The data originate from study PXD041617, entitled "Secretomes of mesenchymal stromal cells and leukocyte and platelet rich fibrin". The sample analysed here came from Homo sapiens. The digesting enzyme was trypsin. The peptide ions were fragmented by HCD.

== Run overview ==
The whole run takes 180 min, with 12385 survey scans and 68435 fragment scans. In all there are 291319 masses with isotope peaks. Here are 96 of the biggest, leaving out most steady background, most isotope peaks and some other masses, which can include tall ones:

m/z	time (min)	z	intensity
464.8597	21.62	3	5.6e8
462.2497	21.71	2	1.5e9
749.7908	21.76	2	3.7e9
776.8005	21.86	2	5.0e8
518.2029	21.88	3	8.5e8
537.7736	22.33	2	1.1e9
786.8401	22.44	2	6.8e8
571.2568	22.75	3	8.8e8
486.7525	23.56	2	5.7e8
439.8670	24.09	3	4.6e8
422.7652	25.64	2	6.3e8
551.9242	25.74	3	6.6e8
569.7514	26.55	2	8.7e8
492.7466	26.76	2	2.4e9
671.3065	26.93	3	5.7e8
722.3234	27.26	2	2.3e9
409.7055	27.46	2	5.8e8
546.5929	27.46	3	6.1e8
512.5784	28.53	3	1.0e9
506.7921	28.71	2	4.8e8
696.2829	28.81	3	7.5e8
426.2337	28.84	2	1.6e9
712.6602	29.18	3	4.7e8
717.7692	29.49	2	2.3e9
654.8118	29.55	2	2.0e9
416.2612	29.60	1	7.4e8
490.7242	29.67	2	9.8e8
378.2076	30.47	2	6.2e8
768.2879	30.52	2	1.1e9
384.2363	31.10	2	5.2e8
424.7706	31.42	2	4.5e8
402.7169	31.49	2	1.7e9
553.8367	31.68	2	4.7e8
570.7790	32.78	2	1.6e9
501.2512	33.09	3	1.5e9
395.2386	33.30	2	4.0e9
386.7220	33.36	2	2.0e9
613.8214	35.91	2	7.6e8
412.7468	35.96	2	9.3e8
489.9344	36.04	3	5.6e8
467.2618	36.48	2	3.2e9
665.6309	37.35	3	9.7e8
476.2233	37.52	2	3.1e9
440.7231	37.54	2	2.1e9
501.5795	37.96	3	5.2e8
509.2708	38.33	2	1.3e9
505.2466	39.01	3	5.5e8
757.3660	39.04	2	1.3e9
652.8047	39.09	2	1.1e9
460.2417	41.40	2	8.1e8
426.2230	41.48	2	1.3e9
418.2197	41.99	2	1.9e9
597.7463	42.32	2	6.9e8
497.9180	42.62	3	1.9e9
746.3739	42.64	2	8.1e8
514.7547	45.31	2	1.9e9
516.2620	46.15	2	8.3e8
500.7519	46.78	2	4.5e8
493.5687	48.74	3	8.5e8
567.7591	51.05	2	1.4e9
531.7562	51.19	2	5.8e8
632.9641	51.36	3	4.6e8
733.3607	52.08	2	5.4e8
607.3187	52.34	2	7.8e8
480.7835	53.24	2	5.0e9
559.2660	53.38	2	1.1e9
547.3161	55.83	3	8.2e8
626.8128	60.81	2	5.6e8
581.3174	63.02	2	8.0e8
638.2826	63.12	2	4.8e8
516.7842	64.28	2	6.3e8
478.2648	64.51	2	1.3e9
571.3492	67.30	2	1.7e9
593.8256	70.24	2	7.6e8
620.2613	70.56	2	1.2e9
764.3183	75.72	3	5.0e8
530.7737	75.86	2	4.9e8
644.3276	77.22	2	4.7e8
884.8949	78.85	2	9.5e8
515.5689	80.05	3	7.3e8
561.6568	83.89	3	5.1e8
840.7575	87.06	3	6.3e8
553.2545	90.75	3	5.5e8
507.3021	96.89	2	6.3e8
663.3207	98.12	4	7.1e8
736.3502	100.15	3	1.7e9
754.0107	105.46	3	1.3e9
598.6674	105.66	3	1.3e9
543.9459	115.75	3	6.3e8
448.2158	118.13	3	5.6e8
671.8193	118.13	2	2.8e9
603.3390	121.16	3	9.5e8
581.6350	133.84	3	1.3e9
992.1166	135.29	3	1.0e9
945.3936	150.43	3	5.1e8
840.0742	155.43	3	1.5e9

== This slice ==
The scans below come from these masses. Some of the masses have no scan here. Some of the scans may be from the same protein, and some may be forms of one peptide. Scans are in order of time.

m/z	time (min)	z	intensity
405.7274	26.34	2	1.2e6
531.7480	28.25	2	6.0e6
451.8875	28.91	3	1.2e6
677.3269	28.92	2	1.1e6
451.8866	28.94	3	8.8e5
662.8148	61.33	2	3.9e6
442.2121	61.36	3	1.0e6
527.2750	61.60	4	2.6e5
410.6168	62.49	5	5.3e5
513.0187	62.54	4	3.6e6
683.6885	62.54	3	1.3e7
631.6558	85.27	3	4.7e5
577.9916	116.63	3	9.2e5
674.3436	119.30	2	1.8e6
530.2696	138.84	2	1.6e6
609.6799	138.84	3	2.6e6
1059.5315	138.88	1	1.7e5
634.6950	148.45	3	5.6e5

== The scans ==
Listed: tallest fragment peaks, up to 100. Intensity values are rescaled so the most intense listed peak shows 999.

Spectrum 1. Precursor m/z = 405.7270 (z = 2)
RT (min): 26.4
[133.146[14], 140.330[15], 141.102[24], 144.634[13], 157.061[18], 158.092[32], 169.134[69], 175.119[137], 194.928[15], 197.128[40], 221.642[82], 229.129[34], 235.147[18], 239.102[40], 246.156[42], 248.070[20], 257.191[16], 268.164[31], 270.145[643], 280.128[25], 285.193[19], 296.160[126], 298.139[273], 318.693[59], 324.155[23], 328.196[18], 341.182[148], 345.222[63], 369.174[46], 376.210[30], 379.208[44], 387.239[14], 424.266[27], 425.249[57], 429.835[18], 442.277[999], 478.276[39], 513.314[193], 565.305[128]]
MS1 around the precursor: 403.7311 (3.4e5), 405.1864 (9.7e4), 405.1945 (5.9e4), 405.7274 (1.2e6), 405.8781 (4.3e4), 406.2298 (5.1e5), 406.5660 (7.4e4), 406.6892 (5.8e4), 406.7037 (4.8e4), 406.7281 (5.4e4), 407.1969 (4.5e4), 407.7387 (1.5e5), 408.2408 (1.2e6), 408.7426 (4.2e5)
Top candidate: SD[Dehydrated]IAPVAR, uncertain, 45% or S[Dehydrated]DIAPVAR, uncertain, 45%
Protein: Alpha-2-macroglobulin (A2M, P01023)
Marked peaks (top candidate): 175.119 = y1 +R, 246.156 = y2 +A, 345.222 = y3 +V, 442.277 = y4 +P, 221.642 = y4 2+, 513.314 = y5 +A, 298.139 = b3 +SD[Dehydrated]I, 369.174 = b4 +A, 158.092 = y1-NH3, 229.129 = y2-NH3, 328.196 = y3-NH3, 424.266 = y4-H2O, 425.249 = y4-NH3, 280.128 = b3-H2O, 157.061 = a2, 270.145 = a3, 341.182 = a4, 169.134 = internal PV-CO, 197.128 = internal PV, 268.164 = internal APV

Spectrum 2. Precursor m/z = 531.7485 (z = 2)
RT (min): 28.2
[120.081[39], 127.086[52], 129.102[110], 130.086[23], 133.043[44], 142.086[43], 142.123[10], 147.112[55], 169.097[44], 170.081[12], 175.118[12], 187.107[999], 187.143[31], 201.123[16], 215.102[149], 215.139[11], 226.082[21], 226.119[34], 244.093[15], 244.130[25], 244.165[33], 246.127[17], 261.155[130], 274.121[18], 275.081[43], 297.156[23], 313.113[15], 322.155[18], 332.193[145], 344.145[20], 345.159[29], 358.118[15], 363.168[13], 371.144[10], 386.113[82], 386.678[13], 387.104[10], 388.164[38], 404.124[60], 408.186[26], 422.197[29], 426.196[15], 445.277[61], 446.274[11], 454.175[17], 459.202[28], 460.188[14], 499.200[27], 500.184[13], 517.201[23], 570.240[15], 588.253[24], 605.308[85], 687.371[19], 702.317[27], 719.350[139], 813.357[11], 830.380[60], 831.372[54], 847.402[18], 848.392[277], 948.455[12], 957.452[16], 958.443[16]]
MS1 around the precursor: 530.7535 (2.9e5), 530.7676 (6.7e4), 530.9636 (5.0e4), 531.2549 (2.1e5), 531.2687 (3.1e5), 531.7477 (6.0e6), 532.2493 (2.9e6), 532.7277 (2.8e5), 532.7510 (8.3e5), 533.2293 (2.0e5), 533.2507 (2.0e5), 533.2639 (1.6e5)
Top candidate: DVENC[Carbamidomethyl]LANK, secure, 99%
Protein: Alpha-2-macroglobulin (A2M, P01023)
Marked peaks: 147.112 = y1 +K, 261.155 = y2 +N, 332.193 = y3 +A, 445.277 = y4 +L, 605.308 = y5 +C[Carbamidomethyl], 719.350 = y6 +N, 848.392 = y7 +E, 215.102 = b2 +DV, 344.145 = b3 +E, 129.102 = y1-H2O, 130.086 = y1-NH3, 244.130 = y2-NH3, 702.317 = y6-NH3, 830.380 = y7-H2O, 831.372 = y7-NH3, 187.107 = a2, 226.082 = internal EN-H2O, 244.093 = internal EN, 246.127 = internal C[Carbamidomethyl]L-CO, 274.121 = internal C[Carbamidomethyl]L, 275.081 = internal NC[Carbamidomethyl], 345.159 = internal C[Carbamidomethyl]LA, 386.113 = internal ENC[Carbamidomethyl]-H2O, 388.164 = internal NC[Carbamidomethyl]L, 404.124 = internal ENC[Carbamidomethyl], 459.202 = internal NC[Carbamidomethyl]LA, 133.043 = immonium C(cam)

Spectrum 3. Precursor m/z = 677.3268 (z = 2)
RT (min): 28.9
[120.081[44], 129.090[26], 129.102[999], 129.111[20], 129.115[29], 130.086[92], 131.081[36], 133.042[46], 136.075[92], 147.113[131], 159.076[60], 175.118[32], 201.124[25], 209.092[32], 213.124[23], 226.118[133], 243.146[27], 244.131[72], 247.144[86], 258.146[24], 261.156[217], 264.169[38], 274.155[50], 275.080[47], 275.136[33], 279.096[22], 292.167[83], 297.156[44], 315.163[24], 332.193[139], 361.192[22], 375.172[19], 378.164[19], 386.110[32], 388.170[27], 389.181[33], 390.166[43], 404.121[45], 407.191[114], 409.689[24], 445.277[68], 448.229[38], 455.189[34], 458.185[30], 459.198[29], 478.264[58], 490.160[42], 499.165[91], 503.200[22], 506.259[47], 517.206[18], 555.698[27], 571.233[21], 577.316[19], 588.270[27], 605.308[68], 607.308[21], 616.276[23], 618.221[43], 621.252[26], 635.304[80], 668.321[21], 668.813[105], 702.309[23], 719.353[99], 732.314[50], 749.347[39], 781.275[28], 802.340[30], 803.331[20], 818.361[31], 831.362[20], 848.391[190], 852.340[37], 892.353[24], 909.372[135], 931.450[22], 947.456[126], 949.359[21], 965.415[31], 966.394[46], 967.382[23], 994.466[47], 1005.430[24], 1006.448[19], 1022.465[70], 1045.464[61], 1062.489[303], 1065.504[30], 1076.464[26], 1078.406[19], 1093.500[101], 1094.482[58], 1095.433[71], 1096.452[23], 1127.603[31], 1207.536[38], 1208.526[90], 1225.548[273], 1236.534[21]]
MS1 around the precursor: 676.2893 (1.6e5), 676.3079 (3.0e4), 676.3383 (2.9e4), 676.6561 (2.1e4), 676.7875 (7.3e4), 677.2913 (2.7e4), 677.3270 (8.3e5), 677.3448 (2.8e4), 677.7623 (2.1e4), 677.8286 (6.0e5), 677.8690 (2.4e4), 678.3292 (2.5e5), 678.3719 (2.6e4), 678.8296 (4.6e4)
Compared with scan 2, this peptide measures about 291.16 Da heavier. Recurring here: that scan's y1, y2, y3, y4, y5, y6 and y7. Moved by the same mass: that scan's b2 to 506.259 (b4 here), b3 to 635.304 (b5 here).
Top candidate: KYDVENC[Carbamidomethyl]LANK, secure, 99%
Protein: Alpha-2-macroglobulin (A2M, P01023)
Marked peaks: 147.113 = y1 +K, 261.156 = y2 +N, 332.193 = y3 +A, 445.277 = y4 +L, 605.308 = y5 +C[Carbamidomethyl], 719.353 = y6 +N, 848.391 = y7 +E, 947.456 = y8 +V, 1062.489 = y9 +D, 1225.548 = y10 +Y, 292.167 = b2 +KY, 407.191 = b3 +D, 506.259 = b4 +V, 635.304 = b5 +E, 749.347 = b6 +N, 375.172 = b6 2+, 909.372 = b7 +C[Carbamidomethyl], 455.189 = b7 2+, 1022.465 = b8 +L, 1093.500 = b9 +A, 1207.536 = b10 +N, 129.102 = y1-H2O, 130.086 = y1-NH3, 243.146 = y2-H2O, 244.131 = y2-NH3, 315.163 = y3-NH3, 588.270 = y5-NH3, 831.362 = y7-NH3, 1045.464 = y9-NH3, 1208.526 = y10-NH3, 274.155 = b2-H2O, 275.136 = b2-NH3, 389.181 = b3-H2O, 390.166 = b3-NH3, 732.314 = b6-NH3, 892.353 = b7-NH3, 1005.430 = b8-NH3, 1076.464 = b9-NH3, 264.169 = a2, 478.264 = a4, 607.308 = a5, 994.466 = a8, 1065.504 = a9, 668.321 = prec-H2O 2+, 668.813 = prec-NH3 2+, 275.080 = internal NC[Carbamidomethyl], 279.096 = internal YD, 378.164 = internal YDV, 386.110 = internal ENC[Carbamidomethyl]-H2O, 404.121 = internal ENC[Carbamidomethyl], 458.185 = internal DVEN, 459.198 = internal NC[Carbamidomethyl]LA, 517.206 = internal ENC[Carbamidomethyl]L, 133.042 = immonium C(cam), 136.075 = immonium Y

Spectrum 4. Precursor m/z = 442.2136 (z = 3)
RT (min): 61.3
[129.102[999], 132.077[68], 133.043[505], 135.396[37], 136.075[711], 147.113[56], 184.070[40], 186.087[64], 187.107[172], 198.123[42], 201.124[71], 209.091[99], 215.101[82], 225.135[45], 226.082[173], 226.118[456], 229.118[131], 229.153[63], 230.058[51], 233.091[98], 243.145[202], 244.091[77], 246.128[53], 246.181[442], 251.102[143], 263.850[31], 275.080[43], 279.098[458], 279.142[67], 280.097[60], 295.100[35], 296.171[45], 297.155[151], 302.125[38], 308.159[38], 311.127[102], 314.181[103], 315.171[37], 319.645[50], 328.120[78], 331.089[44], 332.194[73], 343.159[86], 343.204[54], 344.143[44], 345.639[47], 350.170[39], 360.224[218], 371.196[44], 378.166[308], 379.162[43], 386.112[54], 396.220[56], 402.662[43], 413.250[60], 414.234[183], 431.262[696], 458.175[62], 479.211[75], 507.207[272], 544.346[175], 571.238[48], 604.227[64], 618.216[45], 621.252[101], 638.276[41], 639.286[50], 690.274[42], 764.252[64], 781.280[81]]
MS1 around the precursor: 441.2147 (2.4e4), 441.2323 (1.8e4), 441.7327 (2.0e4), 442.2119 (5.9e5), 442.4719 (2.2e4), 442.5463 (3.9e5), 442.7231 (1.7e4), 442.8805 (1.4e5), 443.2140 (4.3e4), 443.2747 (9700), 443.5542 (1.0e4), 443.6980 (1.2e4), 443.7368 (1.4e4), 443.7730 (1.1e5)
Top candidate: YDVENC[Carbamidomethyl]LANKV, secure, 99%
Protein: Alpha-2-macroglobulin (A2M, P01023)
Marked peaks: 246.181 = y2 +KV, 360.224 = y3 +N, 431.262 = y4 +A, 544.346 = y5 +L, 279.098 = b2 +YD, 378.166 = b3 +V, 507.207 = b4 +E, 621.252 = b5 +N, 781.280 = b6 +C[Carbamidomethyl], 229.153 = y2-NH3, 413.250 = y4-H2O, 414.234 = y4-NH3, 604.227 = b5-NH3, 764.252 = b6-NH3, 251.102 = a2, 350.170 = a3, 479.211 = a4, 186.087 = internal AN, 187.107 = internal DV-CO, 201.124 = internal VE-CO, 215.101 = internal DV, 226.082 = internal EN-H2O, 229.118 = internal VE, 243.145 = internal NK, 244.091 = internal EN, 275.080 = internal NC[Carbamidomethyl], 314.181 = internal ANK, 343.159 = internal VEN, 344.143 = internal DVE, 133.043 = immonium C(cam), 136.075 = immonium Y

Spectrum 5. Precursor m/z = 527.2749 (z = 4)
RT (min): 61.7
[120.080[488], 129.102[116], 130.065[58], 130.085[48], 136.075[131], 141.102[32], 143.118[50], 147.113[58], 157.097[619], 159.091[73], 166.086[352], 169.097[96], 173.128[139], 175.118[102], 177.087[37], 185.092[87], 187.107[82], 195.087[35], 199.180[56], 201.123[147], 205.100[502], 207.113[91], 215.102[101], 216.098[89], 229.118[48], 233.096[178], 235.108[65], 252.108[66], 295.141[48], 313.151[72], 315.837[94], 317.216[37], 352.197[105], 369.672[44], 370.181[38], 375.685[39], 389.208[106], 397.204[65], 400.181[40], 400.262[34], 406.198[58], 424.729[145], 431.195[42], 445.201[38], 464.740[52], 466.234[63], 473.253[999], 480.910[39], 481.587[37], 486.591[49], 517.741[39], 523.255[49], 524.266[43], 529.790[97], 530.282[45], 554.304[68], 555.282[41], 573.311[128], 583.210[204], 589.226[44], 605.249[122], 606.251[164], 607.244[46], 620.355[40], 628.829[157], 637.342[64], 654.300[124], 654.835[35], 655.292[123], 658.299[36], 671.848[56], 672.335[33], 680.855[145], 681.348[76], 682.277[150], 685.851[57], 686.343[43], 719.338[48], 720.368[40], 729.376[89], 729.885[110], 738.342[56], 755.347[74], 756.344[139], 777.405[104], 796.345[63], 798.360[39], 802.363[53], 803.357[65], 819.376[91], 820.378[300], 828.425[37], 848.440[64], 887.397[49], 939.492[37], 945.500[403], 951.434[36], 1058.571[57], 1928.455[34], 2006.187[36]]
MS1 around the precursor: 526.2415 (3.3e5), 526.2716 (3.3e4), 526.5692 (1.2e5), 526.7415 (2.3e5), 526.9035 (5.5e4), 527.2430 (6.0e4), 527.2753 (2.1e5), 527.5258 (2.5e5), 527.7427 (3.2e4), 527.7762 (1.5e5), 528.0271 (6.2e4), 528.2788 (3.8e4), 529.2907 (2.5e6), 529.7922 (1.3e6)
Top candidate: VDLSFSPSQSLPASH[Carbamidomethyl]AHLR, outside chance, 35% or VDLSFSPSQSLPASHAH[Carbamidomethyl]LR, outside chance, 35% or something unlisted, outside chance, 30%
Protein: Alpha-2-macroglobulin (A2M, P01023), if the peptide is right
Marked peaks (top candidate): 175.118 = y1 +R, 777.405 = y6, 389.208 = y6 2+, 848.440 = y7 +A, 424.729 = y7 2+, 945.500 = y8 +P, 473.253 = y8 2+, 315.837 = y8 3+, 1058.571 = y9 +L, 529.790 = y9 2+, 573.311 = y10 2+ +S, 637.342 = y11 2+ +Q, 680.855 = y12 2+ +S, 729.376 = y13 2+ +P, 486.591 = y13 3+, 215.102 = b2 +VD, 464.740 = y8-NH3 2+, 628.829 = y11-NH3 2+, 671.848 = y12-H2O 2+, 672.335 = y12-NH3 2+, 720.368 = y13-H2O 2+, 397.204 = b4-H2O, 187.107 = a2, 295.141 = internal PSQ-H2O, 313.151 = internal PSQ, 400.181 = internal SPSQ, 658.299 = internal PASH[Carbamidomethyl]AH, 120.080 = immonium F, 729.885 = y13 2+ isotope

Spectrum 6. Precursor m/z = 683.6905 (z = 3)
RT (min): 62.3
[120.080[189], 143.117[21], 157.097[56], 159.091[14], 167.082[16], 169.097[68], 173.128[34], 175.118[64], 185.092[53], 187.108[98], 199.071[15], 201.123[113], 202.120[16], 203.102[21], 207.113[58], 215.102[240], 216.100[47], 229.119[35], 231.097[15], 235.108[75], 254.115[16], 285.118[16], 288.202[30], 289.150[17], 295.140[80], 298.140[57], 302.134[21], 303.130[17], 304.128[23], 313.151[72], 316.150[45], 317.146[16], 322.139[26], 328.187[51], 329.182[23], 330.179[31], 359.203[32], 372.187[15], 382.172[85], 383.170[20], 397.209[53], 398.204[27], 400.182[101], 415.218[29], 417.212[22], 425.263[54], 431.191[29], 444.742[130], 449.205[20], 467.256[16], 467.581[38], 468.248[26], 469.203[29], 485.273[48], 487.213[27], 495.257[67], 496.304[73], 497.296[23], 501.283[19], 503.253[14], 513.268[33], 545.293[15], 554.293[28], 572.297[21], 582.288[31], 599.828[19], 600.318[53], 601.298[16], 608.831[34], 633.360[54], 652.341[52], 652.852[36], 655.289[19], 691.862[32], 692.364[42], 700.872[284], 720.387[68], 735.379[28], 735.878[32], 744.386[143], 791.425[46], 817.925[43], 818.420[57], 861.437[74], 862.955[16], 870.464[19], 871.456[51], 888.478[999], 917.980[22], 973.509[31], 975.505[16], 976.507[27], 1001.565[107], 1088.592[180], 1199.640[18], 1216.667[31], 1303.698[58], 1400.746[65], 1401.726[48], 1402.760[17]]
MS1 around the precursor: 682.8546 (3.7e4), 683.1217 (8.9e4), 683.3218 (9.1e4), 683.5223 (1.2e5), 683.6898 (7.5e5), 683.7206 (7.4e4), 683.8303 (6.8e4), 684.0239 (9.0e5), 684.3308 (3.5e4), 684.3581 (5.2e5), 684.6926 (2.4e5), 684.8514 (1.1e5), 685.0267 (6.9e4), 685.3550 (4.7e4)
Top candidate: VDLSFSPSQSLPASHAHLR, secure, 99%
Protein: Alpha-2-macroglobulin (A2M, P01023)
Marked peaks: 175.118 = y1 +R, 288.202 = y2 +L, 425.263 = y3 +H, 496.304 = y4 +A, 633.360 = y5 +H, 720.387 = y6 +S, 791.425 = y7 +A, 888.478 = y8 +P, 444.742 = y8 2+, 1001.565 = y9 +L, 501.283 = y9 2+, 1088.592 = y10 +S, 1216.667 = y11 +Q, 608.831 = y11 2+, 1303.698 = y12 +S, 652.341 = y12 2+, 1400.746 = y13 +P, 700.872 = y13 2+, 744.386 = y14 2+ +S, 817.925 = y15 2+ +F, 861.437 = y16 2+ +S, 917.980 = y17 2+ +L, 975.505 = y18 2+ +D, 215.102 = b2 +VD, 328.187 = b3 +L, 415.218 = b4 +S, 870.464 = y8-H2O, 871.456 = y8-NH3, 1199.640 = y11-NH3, 599.828 = y11-H2O 2+, 600.318 = y11-NH3 2+, 691.862 = y13-H2O 2+, 692.364 = y13-NH3 2+, 735.379 = y14-H2O 2+, 735.878 = y14-NH3 2+, 397.209 = b4-H2O, 187.108 = a2, 157.097 = internal SP-CO, 167.082 = internal SP-H2O, 169.097 = internal PA, 173.128 = internal LS-CO, 185.092 = internal SP, 201.123 = internal LS, 207.113 = internal SF-CO, 216.100 = internal SQ, 229.119 = internal DL, 235.108 = internal SF, 285.118 = internal SQS-H2O, 295.140 = internal PSQ-H2O, 298.140 = internal DLS-H2O, 303.130 = internal SQS, 304.128 = internal SFS-H2O, 313.151 = internal PSQ, 316.150 = internal DLS, 322.139 = internal SFS, 329.182 = internal QSL, 400.182 = internal SPSQ, 513.268 = internal PSQSL, 120.080 = immonium F, 818.420 = y15 2+ isotope

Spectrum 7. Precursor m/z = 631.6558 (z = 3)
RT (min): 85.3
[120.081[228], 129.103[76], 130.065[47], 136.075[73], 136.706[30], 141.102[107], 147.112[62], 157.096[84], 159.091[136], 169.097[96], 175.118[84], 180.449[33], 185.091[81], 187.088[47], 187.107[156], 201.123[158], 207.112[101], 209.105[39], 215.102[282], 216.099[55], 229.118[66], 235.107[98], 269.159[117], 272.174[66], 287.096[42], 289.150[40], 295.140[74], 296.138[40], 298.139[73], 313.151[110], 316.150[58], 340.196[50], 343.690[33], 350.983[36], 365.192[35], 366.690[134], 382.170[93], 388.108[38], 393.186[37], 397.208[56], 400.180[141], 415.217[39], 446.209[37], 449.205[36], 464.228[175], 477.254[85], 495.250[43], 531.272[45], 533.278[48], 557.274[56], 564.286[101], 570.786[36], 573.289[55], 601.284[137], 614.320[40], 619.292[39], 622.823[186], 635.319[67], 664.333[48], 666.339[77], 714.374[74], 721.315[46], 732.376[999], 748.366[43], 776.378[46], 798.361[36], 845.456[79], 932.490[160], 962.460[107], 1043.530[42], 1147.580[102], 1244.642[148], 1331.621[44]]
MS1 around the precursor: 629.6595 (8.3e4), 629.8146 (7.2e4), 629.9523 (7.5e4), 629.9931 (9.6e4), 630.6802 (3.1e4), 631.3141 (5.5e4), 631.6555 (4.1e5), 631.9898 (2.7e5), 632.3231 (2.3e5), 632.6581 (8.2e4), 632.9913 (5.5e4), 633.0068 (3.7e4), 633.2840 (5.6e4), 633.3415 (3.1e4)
Compared with scan 6, the neutral mass is about 156.10 Da lighter. Shared peaks include scan 6's b2 and b4. Shifted by that mass: that scan's y3 to 269.159 (y2 here), y4 to 340.196 (y3 here), y5 to 477.254 (y4 here), y6 to 564.286 (y5 here), y7 to 635.319 (y6 here).
Top candidate: VDLSFSPSQSLPASHAHL, secure, 99%
Protein: Alpha-2-macroglobulin (A2M, P01023)
Marked peaks: 269.159 = y2 +HL, 340.196 = y3 +A, 477.254 = y4 +H, 564.286 = y5 +S, 635.319 = y6 +A, 732.376 = y7 +P, 366.690 = y7 2+, 845.456 = y8 +L, 932.490 = y9 +S, 1147.580 = y11 +SQ, 1244.642 = y12 +P, 622.823 = y12 2+, 666.339 = y13 2+ +S, 215.102 = b2 +VD, 415.217 = b4 +LS, 1043.530 = y10-NH3, 397.208 = b4-H2O, 187.107 = a2, 141.102 = internal PA-CO, 157.096 = internal SP-CO, 169.097 = internal PA, 185.091 = internal SP, 201.123 = internal LS, 207.112 = internal SF-CO, 229.118 = internal DL, 235.107 = internal SF, 295.140 = internal PSQ-H2O, 298.139 = internal DLS-H2O, 313.151 = internal PSQ, 316.150 = internal DLS, 393.186 = internal PASH, 400.180 = internal SPSQ, 601.284 = internal PASHAH, 120.081 = immonium F

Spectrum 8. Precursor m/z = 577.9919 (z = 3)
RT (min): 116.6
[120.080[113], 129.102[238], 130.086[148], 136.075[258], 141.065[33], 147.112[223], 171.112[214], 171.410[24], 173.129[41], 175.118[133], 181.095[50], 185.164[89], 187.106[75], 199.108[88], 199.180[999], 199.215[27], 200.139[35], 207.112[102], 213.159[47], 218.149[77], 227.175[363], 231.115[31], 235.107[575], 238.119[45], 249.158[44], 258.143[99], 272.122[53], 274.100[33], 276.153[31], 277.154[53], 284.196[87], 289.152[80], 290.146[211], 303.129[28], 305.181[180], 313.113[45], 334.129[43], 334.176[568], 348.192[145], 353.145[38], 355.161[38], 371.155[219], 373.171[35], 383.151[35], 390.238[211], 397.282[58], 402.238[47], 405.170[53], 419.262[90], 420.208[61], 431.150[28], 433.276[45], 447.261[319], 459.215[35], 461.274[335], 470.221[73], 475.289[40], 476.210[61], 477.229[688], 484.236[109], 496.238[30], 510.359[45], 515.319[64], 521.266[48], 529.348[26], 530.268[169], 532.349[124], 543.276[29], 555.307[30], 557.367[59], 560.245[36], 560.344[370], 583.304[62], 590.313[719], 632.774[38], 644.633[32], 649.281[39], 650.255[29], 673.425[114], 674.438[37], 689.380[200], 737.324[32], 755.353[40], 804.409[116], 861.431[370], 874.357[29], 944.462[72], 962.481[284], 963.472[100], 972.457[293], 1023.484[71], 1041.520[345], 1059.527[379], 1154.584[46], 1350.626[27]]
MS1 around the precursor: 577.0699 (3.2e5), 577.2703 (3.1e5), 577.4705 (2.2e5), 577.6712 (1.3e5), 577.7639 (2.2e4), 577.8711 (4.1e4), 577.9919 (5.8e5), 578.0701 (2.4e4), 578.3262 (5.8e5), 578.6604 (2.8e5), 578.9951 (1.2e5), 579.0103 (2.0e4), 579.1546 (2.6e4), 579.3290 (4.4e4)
Top candidate: LIYAVLPTGDVIGDSAK, secure, 99%
Protein: Alpha-2-macroglobulin (A2M, P01023)
Marked peaks: 147.112 = y1 +K, 218.149 = y2 +A, 305.181 = y3 +S, 420.208 = y4 +D, 477.229 = y5 +G, 590.313 = y6 +I, 689.380 = y7 +V, 804.409 = y8 +D, 861.431 = y9 +G, 962.481 = y10 +T, 1059.527 = y11 +P, 530.268 = y11 2+, 227.175 = b2 +LI, 390.238 = b3 +Y, 461.274 = b4 +A, 560.344 = b5 +V, 673.425 = b6 +L, 129.102 = y1-H2O, 130.086 = y1-NH3, 200.139 = y2-H2O, 459.215 = y5-H2O, 944.462 = y10-H2O, 1041.520 = y11-H2O, 521.266 = y11-H2O 2+, 199.180 = a2, 532.349 = a5, 171.112 = internal AV, 181.095 = internal PT-H2O, 185.164 = internal VL-CO, 199.108 = internal PT, 207.112 = internal YA-CO, 213.159 = internal VL, 235.107 = internal YA, 249.158 = internal IY-CO, 272.122 = internal GDV, 274.100 = internal TGD, 277.154 = internal IY, 284.196 = internal AVL, 334.176 = internal YAV, 348.192 = internal IYA, 371.155 = internal PTGD, 373.171 = internal TGDV, 447.261 = internal IYAV, 470.221 = internal PTGDV, 583.304 = internal PTGDVI, 136.075 = immonium Y

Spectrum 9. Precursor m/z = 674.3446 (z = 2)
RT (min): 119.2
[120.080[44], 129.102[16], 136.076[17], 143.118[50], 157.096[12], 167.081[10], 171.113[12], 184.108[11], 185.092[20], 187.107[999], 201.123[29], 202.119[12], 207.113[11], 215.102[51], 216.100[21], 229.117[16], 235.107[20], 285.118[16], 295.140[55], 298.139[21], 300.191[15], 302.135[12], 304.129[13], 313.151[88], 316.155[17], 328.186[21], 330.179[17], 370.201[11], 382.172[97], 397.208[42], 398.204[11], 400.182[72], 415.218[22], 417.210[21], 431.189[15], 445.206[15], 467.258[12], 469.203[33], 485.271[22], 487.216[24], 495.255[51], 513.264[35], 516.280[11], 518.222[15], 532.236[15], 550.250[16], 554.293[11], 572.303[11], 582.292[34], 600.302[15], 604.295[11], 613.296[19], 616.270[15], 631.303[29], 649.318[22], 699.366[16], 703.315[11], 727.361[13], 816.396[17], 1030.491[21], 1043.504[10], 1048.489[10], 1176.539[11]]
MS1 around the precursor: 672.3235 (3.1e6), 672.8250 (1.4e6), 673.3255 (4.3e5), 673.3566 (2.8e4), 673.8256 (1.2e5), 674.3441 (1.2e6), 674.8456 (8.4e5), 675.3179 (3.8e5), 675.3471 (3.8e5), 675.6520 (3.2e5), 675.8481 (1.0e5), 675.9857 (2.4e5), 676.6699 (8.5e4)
Relative to scan 7, the neutral mass is about 545.27 Da lighter. Recurring here: scan 7's b2 and b4. Moved by the same mass: scan 7's y7 to 187.107 (y2 here), y8 to 300.191 (y3 here), y12 to 699.366 (y7 here).
Top candidate: VDLSFSPSQSLPA, secure, 99%
Protein: Alpha-2-macroglobulin (A2M, P01023)
Marked peaks: 187.107 = y2 +PA, 300.191 = y3 +L, 699.366 = y7, 215.102 = b2 +VD, 328.186 = b3 +L, 415.218 = b4 +S, 649.318 = b6 +FS, 1048.489 = b10, 397.208 = b4-H2O, 631.303 = b6-H2O, 1030.491 = b10-H2O, 157.096 = internal SP-CO, 167.081 = internal SP-H2O, 185.092 = internal SP, 201.123 = internal LS, 207.113 = internal SF-CO, 229.117 = internal DL, 235.107 = internal SF, 295.140 = internal PSQ-H2O, 313.151 = internal PSQ, 400.182 = internal SPSQ, 513.264 = internal PSQSL, 120.080 = immonium F

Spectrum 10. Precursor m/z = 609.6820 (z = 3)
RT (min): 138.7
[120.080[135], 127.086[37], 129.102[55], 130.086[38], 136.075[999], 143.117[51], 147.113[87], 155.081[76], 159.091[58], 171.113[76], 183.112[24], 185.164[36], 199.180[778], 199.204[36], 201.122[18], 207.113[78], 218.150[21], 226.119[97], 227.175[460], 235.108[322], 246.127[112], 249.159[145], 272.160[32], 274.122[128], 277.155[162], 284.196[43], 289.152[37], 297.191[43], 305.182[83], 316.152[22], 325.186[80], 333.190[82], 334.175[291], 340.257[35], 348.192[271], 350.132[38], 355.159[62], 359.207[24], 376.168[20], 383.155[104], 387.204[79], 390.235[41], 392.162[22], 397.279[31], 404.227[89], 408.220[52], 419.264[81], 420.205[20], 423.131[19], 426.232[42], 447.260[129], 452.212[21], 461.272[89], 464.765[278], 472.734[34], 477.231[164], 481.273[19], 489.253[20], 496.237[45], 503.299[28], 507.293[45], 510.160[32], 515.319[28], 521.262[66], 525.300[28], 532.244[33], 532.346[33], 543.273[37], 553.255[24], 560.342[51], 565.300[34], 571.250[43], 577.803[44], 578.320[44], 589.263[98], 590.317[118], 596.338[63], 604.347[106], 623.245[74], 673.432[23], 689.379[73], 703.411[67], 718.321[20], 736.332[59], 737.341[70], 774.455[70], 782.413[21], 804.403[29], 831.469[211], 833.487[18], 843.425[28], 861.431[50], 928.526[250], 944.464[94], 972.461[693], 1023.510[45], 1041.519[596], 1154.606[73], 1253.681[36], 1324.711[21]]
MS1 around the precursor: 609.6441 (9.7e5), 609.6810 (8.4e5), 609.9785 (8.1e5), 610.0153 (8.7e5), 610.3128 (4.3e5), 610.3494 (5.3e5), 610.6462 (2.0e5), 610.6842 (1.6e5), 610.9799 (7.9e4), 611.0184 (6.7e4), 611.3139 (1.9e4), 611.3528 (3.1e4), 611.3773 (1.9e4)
Compared with scan 8, this peptide measures about 95.07 Da heavier. The peaks in common include scan 8's y2, y3, y4, y5, y6, y7, y8 and y9. Shifted by that mass, divided by the ion's charge: scan 8's y11 to 1154.606 (y12 here), y11 2+ to 577.803 (y12 2+ here).
Top candidate: LLIYAVLPT[Dehydrated]GDVIGDSAK, probable, 90%
Protein: Alpha-2-macroglobulin (A2M, P01023)
Marked peaks: 147.113 = y1 +K, 218.150 = y2 +A, 305.182 = y3 +S, 420.205 = y4 +D, 477.231 = y5 +G, 590.317 = y6 +I, 689.379 = y7 +V, 804.403 = y8 +D, 861.431 = y9 +G, 944.464 = y10 +T[Dehydrated], 472.734 = y10 2+, 1041.519 = y11 +P, 521.262 = y11 2+, 1154.606 = y12 +L, 577.803 = y12 2+, 1253.681 = y13 +V, 1324.711 = y14 +A, 227.175 = b2 +LL, 340.257 = b3 +I, 673.432 = b6 +YAV, 129.102 = y1-H2O, 130.086 = y1-NH3, 201.122 = y2-NH3, 843.425 = y9-H2O, 1023.510 = y11-H2O, 199.180 = a2, 284.196 = internal AVL, 334.175 = internal YAV, 348.192 = internal IYA, 355.159 = internal T[Dehydrated]GDV, 390.235 = internal LIY, 447.260 = internal IYAV, 452.212 = internal PT[Dehydrated]GDV, 461.272 = internal LIYA, 565.300 = internal PT[Dehydrated]GDVI, 136.075 = immonium Y

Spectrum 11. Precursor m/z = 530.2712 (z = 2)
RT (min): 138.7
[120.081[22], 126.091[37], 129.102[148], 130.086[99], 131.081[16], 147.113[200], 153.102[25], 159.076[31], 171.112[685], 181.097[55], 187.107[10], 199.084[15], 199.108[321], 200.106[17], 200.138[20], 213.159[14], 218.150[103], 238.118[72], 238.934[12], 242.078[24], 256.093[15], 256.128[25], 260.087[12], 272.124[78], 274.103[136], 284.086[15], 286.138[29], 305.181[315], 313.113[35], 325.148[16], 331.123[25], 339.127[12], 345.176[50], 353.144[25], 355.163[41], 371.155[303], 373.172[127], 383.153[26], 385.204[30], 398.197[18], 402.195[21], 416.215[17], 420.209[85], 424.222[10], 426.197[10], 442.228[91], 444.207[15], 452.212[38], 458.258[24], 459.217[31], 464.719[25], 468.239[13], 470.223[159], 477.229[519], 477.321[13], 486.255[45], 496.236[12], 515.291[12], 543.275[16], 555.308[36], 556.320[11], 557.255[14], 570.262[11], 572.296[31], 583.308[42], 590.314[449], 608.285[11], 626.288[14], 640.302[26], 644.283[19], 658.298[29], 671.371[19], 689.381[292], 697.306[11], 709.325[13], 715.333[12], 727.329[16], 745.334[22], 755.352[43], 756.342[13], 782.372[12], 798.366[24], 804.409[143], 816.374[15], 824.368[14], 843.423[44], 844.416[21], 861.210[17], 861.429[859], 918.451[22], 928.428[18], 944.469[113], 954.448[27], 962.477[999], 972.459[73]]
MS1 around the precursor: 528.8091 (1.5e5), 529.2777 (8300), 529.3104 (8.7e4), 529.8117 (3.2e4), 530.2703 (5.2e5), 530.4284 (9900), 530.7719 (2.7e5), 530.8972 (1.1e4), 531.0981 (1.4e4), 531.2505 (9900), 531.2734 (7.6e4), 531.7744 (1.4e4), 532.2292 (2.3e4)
Against scan 8, this peptide measures about 672.43 Da lighter. Shared peaks include scan 8's y3, y4, y5, y6, y7, y8, y9 and y10.
Top candidate: PTGDVIGDSAK, secure, 99%
Protein: Alpha-2-macroglobulin (A2M, P01023)
Marked peaks: 147.113 = y1 +K, 218.150 = y2 +A, 305.181 = y3 +S, 420.209 = y4 +D, 477.229 = y5 +G, 590.314 = y6 +I, 689.381 = y7 +V, 804.409 = y8 +D, 861.429 = y9 +G, 962.477 = y10 +T, 199.108 = b2 +PT, 256.128 = b3 +G, 371.155 = b4 +D, 470.223 = b5 +V, 583.308 = b6 +I, 755.352 = b8 +GD, 129.102 = y1-H2O, 130.086 = y1-NH3, 200.138 = y2-H2O, 402.195 = y4-H2O, 459.217 = y5-H2O, 671.371 = y7-H2O, 843.423 = y9-H2O, 944.469 = y10-H2O, 181.097 = b2-H2O, 238.118 = b3-H2O, 353.144 = b4-H2O, 452.212 = b5-H2O, 171.112 = a2, 442.228 = a5, 131.081 = internal TG-CO, 159.076 = internal TG, 213.159 = internal VI, 242.078 = internal GDS-H2O, 256.093 = internal TGD-H2O, 260.087 = internal GDS, 272.124 = internal GDV, 274.103 = internal TGD, 286.138 = internal IGD, 331.123 = internal GDSA, 373.172 = internal TGDV, 385.204 = internal GDVI

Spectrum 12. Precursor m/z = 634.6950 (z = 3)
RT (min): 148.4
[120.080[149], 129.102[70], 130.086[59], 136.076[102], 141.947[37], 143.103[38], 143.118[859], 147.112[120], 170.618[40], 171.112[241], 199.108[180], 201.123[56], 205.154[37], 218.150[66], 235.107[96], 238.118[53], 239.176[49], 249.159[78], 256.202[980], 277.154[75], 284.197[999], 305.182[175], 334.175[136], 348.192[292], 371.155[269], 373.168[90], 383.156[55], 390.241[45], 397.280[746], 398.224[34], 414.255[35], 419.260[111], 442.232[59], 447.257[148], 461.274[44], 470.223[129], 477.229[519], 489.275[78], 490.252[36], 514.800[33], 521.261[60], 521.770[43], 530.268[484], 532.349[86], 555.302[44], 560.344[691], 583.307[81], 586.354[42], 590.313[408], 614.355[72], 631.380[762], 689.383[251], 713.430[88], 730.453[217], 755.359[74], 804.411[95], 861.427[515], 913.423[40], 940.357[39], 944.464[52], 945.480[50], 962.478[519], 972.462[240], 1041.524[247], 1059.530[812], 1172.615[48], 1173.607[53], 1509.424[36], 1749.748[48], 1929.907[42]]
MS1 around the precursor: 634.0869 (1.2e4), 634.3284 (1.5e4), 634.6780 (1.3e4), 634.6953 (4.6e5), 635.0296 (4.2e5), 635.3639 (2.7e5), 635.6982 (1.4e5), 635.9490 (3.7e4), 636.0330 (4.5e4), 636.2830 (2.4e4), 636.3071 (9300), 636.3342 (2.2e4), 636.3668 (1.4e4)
Compared with scan 10, the neutral mass is about 75.04 Da heavier. Shared peaks include that scan's y1, y2, y3, y5, y6, y7, y8 and y9.
Top candidate: [Carbamidomethyl]-LLIYAVLPTGDVIGDSAK, probable, 90%
Protein: Alpha-2-macroglobulin (A2M, P01023)
Marked peaks: 147.112 = y1 +K, 218.150 = y2 +A, 305.182 = y3 +S, 477.229 = y5 +GD, 590.313 = y6 +I, 689.383 = y7 +V, 804.411 = y8 +D, 861.427 = y9 +G, 962.478 = y10 +T, 1059.530 = y11 +P, 530.268 = y11 2+, 1172.615 = y12 +L, 171.112 = b1 +[Carbamidomethyl]-L, 284.197 = b2 +L, 397.280 = b3 +I, 560.344 = b4 +Y, 631.380 = b5 +A, 730.453 = b6 +V, 129.102 = y1-H2O, 130.086 = y1-NH3, 201.123 = y2-NH3, 944.464 = y10-H2O, 1041.524 = y11-H2O, 521.261 = y11-H2O 2+, 143.118 = a1, 256.202 = a2, 532.349 = a4, 199.108 = internal PT, 235.107 = internal YA, 249.159 = internal IY-CO, 277.154 = internal IY, 334.175 = internal YAV, 348.192 = internal IYA, 371.155 = internal PTGD, 373.168 = internal TGDV, 390.241 = internal LIY, 447.257 = internal IYAV, 461.274 = internal LIYA, 470.223 = internal PTGDV, 583.307 = internal PTGDVI, 136.076 = immonium Y

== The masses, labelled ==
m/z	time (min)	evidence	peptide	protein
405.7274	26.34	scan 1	SD[Dehydrated]IAPVAR (site uncertain)	A2M
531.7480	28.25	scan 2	DVENC[Carbamidomethyl]LANK	A2M
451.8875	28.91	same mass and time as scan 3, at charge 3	KYDVENC[Carbamidomethyl]LANK	A2M
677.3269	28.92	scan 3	KYDVENC[Carbamidomethyl]LANK	A2M
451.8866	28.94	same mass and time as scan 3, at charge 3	KYDVENC[Carbamidomethyl]LANK	A2M
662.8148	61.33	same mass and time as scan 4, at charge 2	YDVENC[Carbamidomethyl]LANKV	A2M
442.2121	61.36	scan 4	YDVENC[Carbamidomethyl]LANKV	A2M
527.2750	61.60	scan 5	VDLSFSPSQSLPASH[Carbamidomethyl]AHLR (only a guess)	A2M, if the peptide is right
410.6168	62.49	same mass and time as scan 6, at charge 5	VDLSFSPSQSLPASHAHLR	A2M
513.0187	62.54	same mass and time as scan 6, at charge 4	VDLSFSPSQSLPASHAHLR	A2M
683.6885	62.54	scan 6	VDLSFSPSQSLPASHAHLR	A2M
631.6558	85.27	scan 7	VDLSFSPSQSLPASHAHL	A2M
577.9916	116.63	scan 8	LIYAVLPTGDVIGDSAK	A2M
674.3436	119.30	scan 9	VDLSFSPSQSLPA	A2M
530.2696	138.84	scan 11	PTGDVIGDSAK	A2M
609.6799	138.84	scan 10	LLIYAVLPT[Dehydrated]GDVIGDSAK	A2M
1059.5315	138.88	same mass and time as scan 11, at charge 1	PTGDVIGDSAK	A2M
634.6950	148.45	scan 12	[Carbamidomethyl]-LLIYAVLPTGDVIGDSAK	A2M

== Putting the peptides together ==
- Scans 1, 2, 3, 4, 6, 7, 8, 9, 10, 11 and 12: 10 peptides of Alpha-2-macroglobulin (A2M, P01023). These scans cover residues 532-586 of its 1474 residues. Scan 5 may belong here too.